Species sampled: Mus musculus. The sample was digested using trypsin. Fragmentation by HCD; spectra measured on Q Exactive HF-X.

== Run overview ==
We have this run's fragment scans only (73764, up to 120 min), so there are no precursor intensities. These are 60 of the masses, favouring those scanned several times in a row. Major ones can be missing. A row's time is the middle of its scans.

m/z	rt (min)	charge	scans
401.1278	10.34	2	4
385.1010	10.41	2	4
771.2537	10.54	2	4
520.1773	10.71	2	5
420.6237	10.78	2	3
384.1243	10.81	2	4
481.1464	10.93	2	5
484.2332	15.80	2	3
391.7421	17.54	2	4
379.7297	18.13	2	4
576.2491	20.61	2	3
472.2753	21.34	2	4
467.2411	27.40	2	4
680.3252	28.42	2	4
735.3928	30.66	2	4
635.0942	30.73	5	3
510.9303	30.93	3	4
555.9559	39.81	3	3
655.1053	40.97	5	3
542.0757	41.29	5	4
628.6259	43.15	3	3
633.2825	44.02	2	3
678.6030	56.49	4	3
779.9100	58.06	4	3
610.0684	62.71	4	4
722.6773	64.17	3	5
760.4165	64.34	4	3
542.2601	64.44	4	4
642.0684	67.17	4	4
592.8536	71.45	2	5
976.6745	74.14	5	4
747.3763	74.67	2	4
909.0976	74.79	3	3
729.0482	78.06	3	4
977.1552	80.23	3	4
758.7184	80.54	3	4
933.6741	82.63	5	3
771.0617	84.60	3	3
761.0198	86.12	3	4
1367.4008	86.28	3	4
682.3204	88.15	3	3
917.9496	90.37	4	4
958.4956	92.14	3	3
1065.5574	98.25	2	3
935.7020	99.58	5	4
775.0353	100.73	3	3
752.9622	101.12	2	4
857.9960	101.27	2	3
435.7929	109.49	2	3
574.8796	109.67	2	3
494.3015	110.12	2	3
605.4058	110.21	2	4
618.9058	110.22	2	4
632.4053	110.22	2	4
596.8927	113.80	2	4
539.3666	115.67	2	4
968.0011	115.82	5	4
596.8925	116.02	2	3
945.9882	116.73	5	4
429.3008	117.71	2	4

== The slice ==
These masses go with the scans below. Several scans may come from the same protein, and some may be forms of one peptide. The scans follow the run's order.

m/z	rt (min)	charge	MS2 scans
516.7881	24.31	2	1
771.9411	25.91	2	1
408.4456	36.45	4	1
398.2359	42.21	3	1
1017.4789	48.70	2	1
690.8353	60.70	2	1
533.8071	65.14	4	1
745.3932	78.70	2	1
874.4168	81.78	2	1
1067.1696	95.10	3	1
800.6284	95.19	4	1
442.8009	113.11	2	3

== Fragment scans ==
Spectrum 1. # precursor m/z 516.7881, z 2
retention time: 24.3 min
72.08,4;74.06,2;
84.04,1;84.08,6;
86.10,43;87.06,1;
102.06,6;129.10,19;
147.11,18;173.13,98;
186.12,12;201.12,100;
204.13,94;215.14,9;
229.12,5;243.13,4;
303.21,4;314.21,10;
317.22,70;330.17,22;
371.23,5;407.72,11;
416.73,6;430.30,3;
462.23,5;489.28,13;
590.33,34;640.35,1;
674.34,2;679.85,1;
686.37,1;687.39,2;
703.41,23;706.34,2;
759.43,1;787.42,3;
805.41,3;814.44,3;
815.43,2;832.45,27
What each peak is: b(2) (201.12) | a(2) (173.13) | L/I immonium (86.10) | y(5) (590.33) | y(7) (832.45) | y(6) (703.41) | b(3) (330.17) | y(1)-H2O (129.10) | y(1) (147.11) | y(4) (489.28) | y(7)-H2O^2 (407.72) | internal-IT (215.14) | K-NH3 immonium (84.08) | y(7)^2 (416.73) | E immonium (102.06) | internal-LE (243.13) | y(2) (303.21) | y(7)-H2O (814.44) | T immonium (74.06) | E-H2O immonium (84.04)
Best match: SLEITGERK (near certain)

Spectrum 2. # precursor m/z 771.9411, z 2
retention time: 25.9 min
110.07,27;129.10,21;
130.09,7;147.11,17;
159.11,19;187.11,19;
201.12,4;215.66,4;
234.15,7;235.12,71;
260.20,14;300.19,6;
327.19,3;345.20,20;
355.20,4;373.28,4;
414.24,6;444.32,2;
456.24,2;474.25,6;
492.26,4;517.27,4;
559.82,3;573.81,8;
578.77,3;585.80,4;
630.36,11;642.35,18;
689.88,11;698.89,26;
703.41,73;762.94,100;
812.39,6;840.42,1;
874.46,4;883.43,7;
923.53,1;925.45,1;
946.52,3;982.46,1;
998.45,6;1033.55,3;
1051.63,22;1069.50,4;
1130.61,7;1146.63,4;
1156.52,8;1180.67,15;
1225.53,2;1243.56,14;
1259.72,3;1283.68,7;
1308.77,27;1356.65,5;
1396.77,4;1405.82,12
What each peak is: prec-H2O^2 (762.94) | y(13)^2 (703.41) | b(2) (235.12) | H immonium (110.07) | y(12) (1308.77) | b(13)^2 (698.89) | y(10) (1051.63) | y(1)-H2O (129.10) | b(3)-H2O (345.20) | b(12)^2 (642.35) | y(1) (147.11) | y(11) (1180.67) | y(2) (260.20) | y(13) (1405.82) | b(13)-H2O^2 (689.88) | b(12) (1283.68) | y(1)-NH3 (130.09) | b(4)-H2O (474.25) | b(11)^2 (585.80) | b(4) (492.26) | b(7) (874.46) | y(3) (373.28) | b(13) (1396.77) | internal-PKE (355.20) | y(4) (444.32)
Best match: HPKEPREPGAALLK (near certain)
Probably mixed in: SVISSADAHGGPTESK (2+, m/z 771.87): b(2) (187.11) | y(2) (234.15) | b(3) (300.19) | y(8) (812.39) | y(9) (883.43) | b(11) (982.46) | y(10) (998.45) | y(12) (1156.52) | y(13) (1243.56) | y(14) (1356.65)

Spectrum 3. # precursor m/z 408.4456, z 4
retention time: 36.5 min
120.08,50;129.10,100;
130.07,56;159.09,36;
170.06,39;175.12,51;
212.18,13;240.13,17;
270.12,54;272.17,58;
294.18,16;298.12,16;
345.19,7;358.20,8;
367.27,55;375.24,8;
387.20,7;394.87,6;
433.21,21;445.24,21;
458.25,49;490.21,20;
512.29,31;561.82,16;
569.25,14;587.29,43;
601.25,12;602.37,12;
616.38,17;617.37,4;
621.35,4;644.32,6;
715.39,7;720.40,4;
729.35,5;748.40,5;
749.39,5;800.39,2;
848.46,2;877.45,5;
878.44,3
What each peak is: y(2) (272.17) | y(1) (175.12) | y(3) (458.25) | y(4) (587.29) | W immonium (159.09) | b(2)-H2O (298.12) | b(4)-H2O (569.25) | y(5)^2 (358.20) | y(5) (715.39)
Best match: EWDREAEKEWPR (very likely)

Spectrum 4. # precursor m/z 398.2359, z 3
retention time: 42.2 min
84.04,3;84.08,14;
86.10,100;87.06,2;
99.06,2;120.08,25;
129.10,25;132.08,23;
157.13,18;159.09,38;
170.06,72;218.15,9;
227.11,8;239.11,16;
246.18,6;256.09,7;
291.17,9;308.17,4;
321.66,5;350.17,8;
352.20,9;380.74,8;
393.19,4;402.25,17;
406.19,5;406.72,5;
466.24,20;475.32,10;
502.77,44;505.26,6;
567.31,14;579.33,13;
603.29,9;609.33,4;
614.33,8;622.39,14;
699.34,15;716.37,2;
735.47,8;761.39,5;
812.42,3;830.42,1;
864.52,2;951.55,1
What each peak is: L/I immonium (86.10) | F immonium (120.08) | y(1)-H2O (129.10) | a(2) (157.13) | K-NH3 immonium (84.08) | y(5) (622.39) | y(4) (475.32) | y(6) (735.47) | y(2) (246.18) | E-H2O immonium (84.04) | y(7) (864.52) | y(8) (951.55)
Best match: LAGSELFTKVK (near certain)

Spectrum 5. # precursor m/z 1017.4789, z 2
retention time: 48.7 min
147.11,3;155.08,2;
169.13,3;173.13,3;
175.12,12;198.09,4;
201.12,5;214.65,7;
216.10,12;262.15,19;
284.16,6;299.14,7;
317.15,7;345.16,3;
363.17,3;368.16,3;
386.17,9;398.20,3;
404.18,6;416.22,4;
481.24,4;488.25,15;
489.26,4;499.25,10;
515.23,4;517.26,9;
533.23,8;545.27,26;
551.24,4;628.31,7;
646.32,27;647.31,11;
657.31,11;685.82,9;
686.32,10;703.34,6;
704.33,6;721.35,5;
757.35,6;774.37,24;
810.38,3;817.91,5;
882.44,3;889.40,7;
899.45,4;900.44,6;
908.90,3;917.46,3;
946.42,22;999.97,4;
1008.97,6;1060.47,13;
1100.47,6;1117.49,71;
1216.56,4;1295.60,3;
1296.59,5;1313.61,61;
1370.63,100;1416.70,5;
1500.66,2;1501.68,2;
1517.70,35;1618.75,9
What each peak is: y(14) (1370.63) | y(11) (1117.49) | y(13) (1313.61) | y(15) (1517.70) | y(6) (646.32) | y(5) (545.27) | y(7) (774.37) | y(9) (946.42) | y(2) (262.15) | y(4) (488.25) | y(10) (1060.47) | internal-TN (216.10) | y(1) (175.12) | y(13)^2 (657.31) | b(6)-NH3 (647.31) | y(14)^2+i (686.32) | b(5)-H2O (499.25) | y(16) (1618.75) | b(5) (517.26) | y(14)^2 (685.82) | y(6)-H2O (628.31) | internal-TNT (317.15) | internal-TNT-H2O (299.14) | y(8) (889.40) | b(3)-H2O (284.16) | prec-NH3^2 (1008.97) | y(11)-NH3 (1100.47) | b(7)-NH3 (704.33) | b(9)-NH3 (900.44) | y(7)-NH3 (757.35) | internal-STNT (404.18) | b(7)-H2O (703.34) | y(13)-NH3 (1296.59) | b(2) (201.12) | b(7) (721.35) | b(4) (416.22) | y(12) (1216.56) | internal-TN-H2O (198.09) | a(2) (173.13) | b(4)-H2O (398.20) | internal-NTF-H2O (345.16) | y(13)-H2O (1295.60) | internal-NTF (363.17) | y(18)-NH3^2 (908.90) | y(15)-NH3 (1500.66) | internal-GP (155.08)
Best match: LSTNTFGPVGNGDQTGPESR (near certain)

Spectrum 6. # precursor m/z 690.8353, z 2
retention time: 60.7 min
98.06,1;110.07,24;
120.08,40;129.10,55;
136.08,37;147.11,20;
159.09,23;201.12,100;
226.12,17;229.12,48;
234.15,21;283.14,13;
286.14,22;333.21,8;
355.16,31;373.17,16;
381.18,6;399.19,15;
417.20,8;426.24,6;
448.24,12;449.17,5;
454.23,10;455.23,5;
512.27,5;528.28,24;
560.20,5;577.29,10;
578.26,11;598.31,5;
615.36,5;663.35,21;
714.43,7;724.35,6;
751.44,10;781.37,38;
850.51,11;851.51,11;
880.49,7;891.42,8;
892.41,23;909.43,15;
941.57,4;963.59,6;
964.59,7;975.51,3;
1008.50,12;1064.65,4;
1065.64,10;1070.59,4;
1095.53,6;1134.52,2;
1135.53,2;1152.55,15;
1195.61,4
What each peak is: a(2) (201.12) | y(1)-H2O (129.10) | b(2) (229.12) | F immonium (120.08) | y(7) (781.37) | b(4)-H2O (355.16) | y(8)-NH3 (892.41) | b(3) (286.14) | y(2) (234.15) | y(1) (147.11) | b(4) (373.17) | y(11) (1152.55) | y(8) (909.43) | y(4) (448.24) | y(9) (1008.50) | b(5)-H2O (454.23) | y(3) (333.21) | y(8)-H2O (891.42) | y(6) (724.35) | y(10) (1095.53) | internal-GFED (449.17) | y(11)-NH3 (1135.53)
Best match: DLGSVQGFEDVSK (near certain)
Probably mixed in: DSLTLVFVETKK (2+, m/z 690.39): b(4) (417.20) | y(6) (751.44) | y(7) (850.51) | y(8) (963.59)

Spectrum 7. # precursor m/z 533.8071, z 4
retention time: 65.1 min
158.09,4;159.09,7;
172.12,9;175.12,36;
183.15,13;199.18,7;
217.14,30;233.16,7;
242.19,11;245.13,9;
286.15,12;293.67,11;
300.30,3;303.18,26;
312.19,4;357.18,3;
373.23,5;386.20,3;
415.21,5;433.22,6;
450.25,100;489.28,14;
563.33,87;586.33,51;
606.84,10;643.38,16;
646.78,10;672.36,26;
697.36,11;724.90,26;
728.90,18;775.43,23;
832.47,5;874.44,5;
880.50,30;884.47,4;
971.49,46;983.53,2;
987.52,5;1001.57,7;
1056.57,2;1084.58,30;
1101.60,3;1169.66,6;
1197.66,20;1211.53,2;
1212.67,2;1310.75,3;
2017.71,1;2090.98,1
What each peak is: y(3) (450.25) | y(4) (563.33) | y(1) (175.12) | a(2) (217.14) | y(14)^2 (880.50) | b(11)^2 (672.36) | y(2) (303.18) | y(11)^2 (724.90) | y(12)^2 (775.43) | b(12)^2 (728.90) | y(10)^2 (643.38) | y(2)-NH3 (286.15) | internal-LK (242.19) | b(2) (245.13) | y(8) (1001.57) | y(3)-NH3 (433.22) | b(3) (373.23) | y(1)-NH3 (158.09) | internal-PIT (312.19)
Best match: MLKPITYQRPDLLLFQR (near certain)

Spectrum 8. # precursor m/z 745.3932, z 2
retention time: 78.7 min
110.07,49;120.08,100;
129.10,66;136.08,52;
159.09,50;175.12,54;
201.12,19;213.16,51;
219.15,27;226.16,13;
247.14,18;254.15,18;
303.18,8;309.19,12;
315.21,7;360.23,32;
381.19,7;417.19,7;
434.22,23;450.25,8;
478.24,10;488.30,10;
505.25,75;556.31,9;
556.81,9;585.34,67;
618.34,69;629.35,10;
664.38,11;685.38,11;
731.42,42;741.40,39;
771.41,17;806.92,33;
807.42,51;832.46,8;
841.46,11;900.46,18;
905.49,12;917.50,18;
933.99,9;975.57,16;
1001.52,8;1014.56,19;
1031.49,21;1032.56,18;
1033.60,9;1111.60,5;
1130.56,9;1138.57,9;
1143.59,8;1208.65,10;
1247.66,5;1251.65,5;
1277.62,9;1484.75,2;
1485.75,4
What each peak is: F immonium (120.08) | y(5) (585.34) | y(1)-H2O (129.10) | b(2) (213.16) | b(3) (360.23) | y(9) (1031.49) | y(8) (900.46) | y(7) (771.41) | y(11) (1277.62) | y(10) (1130.56)
Best match: LVFVMEGEPPMLK (near certain)

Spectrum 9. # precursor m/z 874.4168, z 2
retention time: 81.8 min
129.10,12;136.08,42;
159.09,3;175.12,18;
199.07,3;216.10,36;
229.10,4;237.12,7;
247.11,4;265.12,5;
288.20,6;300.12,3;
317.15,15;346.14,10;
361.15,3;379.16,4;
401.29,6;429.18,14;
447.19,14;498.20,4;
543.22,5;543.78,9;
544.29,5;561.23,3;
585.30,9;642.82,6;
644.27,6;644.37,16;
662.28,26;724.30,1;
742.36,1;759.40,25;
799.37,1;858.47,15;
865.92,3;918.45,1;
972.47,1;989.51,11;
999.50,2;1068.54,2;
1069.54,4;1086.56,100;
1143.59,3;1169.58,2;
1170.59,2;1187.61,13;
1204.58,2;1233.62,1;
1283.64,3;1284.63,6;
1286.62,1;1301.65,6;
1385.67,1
What each peak is: y(9) (1086.56) | Y immonium (136.08) | internal-TN (216.10) | b(6) (662.28) | y(6) (759.40) | y(1) (175.12) | y(5) (644.37) | y(7) (858.47) | internal-TNT (317.15) | b(4) (447.19) | b(4)-H2O (429.18) | y(10) (1187.61) | y(8) (989.51) | b(3) (346.14) | y(9)^2 (543.78) | y(10)-H2O^2 (585.30) | internal-YT-CO (237.12) | y(11)-NH3^2 (642.82) | y(11) (1301.65) | b(6)-H2O (644.27) | y(2) (288.20) | y(3) (401.29) | y(11)-NH3 (1284.63) | internal-YT (265.12) | b(5)-H2O (543.22) | internal-YT-H2O (247.11) | internal-PM (229.10) | internal-YTN (379.16) | y(9)-NH3 (1069.54) | y(11)-H2O (1283.64) | internal-YTN-H2O (361.15) | b(5) (561.23) | y(9)-H2O (1068.54) | y(10)-NH3 (1170.59) | y(12)-NH3 (1385.67)
Best match: [-17.0265]-QAYTNTPMVDNELLR (near certain)

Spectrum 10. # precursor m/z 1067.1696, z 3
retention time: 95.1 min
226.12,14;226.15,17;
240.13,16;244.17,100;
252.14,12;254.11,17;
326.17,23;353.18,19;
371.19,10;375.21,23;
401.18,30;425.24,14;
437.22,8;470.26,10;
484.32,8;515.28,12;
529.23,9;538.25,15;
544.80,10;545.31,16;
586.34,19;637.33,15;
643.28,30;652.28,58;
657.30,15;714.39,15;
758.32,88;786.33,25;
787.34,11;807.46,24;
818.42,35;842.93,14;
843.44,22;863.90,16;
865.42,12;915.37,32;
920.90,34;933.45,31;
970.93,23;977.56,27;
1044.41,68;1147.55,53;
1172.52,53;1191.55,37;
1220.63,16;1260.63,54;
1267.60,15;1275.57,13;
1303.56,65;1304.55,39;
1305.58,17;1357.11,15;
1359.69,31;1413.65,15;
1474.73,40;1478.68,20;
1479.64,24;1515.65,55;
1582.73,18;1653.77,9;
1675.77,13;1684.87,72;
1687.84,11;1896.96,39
What each peak is: y(2) (244.17) | b(12)^2 (758.32) | y(15) (1684.87) | b(8) (1044.41) | b(10) (1303.56) | b(10)^2 (652.28) | b(12) (1515.65) | y(11) (1260.63) | b(9) (1172.52) | y(10) (1147.55) | y(13) (1474.73) | y(17) (1896.96) | b(20)^2 (1191.55) | y(7) (818.42) | b(15)^2 (920.90) | b(7) (915.37) | y(8) (933.45) | y(12) (1359.69) | b(10)-H2O^2 (643.28) | b(3) (401.18) | b(6) (786.33) | internal-DPL (326.17) | y(3) (375.21) | b(25)^2 (1478.68) | y(2)-H2O (226.15) | y(5) (545.31) | b(5) (657.30) | y(15)^2 (842.93) | internal-PLDV (425.24) | b(21)-H2O^2 (1275.57) | b(4) (529.23)
Best match: REDQQEEEKMPDPLDVIDVDWSGLMPK (near certain)

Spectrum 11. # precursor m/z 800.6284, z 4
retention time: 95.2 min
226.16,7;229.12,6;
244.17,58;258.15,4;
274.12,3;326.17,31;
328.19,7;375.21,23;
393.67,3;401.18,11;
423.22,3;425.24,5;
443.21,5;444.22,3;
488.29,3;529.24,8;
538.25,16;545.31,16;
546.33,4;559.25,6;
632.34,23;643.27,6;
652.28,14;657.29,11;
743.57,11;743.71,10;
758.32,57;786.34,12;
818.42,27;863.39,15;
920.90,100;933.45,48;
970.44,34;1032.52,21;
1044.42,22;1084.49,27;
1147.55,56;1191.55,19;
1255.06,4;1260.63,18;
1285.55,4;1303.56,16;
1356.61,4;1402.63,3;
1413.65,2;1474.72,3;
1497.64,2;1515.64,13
Same neutral mass as scan 10, at another charge and at about the same time. Recurring here: scan 10's y(2), y(3), y(5), y(7), y(8), y(10), y(11) and y(13).
What each peak is: b(15)^2 (920.90) | y(2) (244.17) | b(12)^2 (758.32) | y(10) (1147.55) | y(8) (933.45) | b(16)^2 (970.44) | internal-DPL (326.17) | y(7) (818.42) | b(18)^2 (1084.49) | y(3) (375.21) | y(6) (632.34) | b(8) (1044.42) | y(9) (1032.52) | b(20)^2 (1191.55) | y(11) (1260.63) | internal-PDPLD (538.25) | y(5) (545.31) | b(10) (1303.56) | b(14)^2 (863.39) | b(10)^2 (652.28) | b(12) (1515.64) | b(6) (786.34) | b(5) (657.29) | b(3) (401.18) | b(4) (529.24) | y(2)-H2O (226.16) | internal-LDV (328.19) | internal-LD (229.12) | b(10)-H2O^2 (643.27) | internal-DVID (443.21) | internal-PLDV (425.24) | b(23)^2 (1356.61) | b(10)-H2O (1285.55) | internal-EK (258.15) | y(13) (1474.72) | b(6)^2 (393.67) | internal-PDPL (423.22) | internal-WSGL (444.22) | y(4) (488.29) | internal-WS (274.12) | b(12)-H2O (1497.64)
Best match: REDQQEEEKMPDPLDVIDVDWSGLMPK (near certain)

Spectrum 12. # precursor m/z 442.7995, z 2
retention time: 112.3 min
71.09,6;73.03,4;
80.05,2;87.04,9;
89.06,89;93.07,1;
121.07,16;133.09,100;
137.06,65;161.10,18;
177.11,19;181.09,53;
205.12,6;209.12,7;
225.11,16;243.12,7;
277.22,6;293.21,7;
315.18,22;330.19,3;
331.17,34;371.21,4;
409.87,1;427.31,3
What each peak is: no ion series assigned
Best match: unassigned

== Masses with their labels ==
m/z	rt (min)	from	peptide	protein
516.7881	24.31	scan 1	SLEITGERK	Zc3h13
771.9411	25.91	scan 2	HPKEPREPGAALLK	Zc3h13
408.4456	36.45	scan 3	EWDREAEKEWPR	Zc3h13
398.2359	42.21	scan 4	LAGSELFTKVK	Zc3h13
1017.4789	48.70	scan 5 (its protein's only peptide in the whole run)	LSTNTFGPVGNGDQTGPESR	Nabp1 (rests on one peptide)
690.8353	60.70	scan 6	DLGSVQGFEDVSK	Zc3h13
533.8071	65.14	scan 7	MLKPITYQRPDLLLFQR	Gen1
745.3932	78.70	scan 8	LVFVMEGEPPMLK	Gen1
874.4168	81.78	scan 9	[-17.0265]-QAYTNTPMVDNELLR	Zc3h13
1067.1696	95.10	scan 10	REDQQEEEKMPDPLDVIDVDWSGLMPK	Zc3h13
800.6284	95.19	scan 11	REDQQEEEKMPDPLDVIDVDWSGLMPK	Zc3h13
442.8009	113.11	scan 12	no label	-

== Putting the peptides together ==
- Scans 1, 2, 3, 4, 6, 9, 10 and 11: 7 peptides of Zinc finger CCCH domain-containing protein 13 (Zc3h13, E9Q784). These scans cover residues 1305-1313, 1387-1398, 1481-1493, 1541-1581, 1597-1607 and 1678-1692 of its 1729 residues.
- Scans 7 and 8: 2 peptides of Flap endonuclease GEN homolog 1 (Gen1, Q8BMI4). These scans cover residues 70-82 and 341-357 of its 908 residues.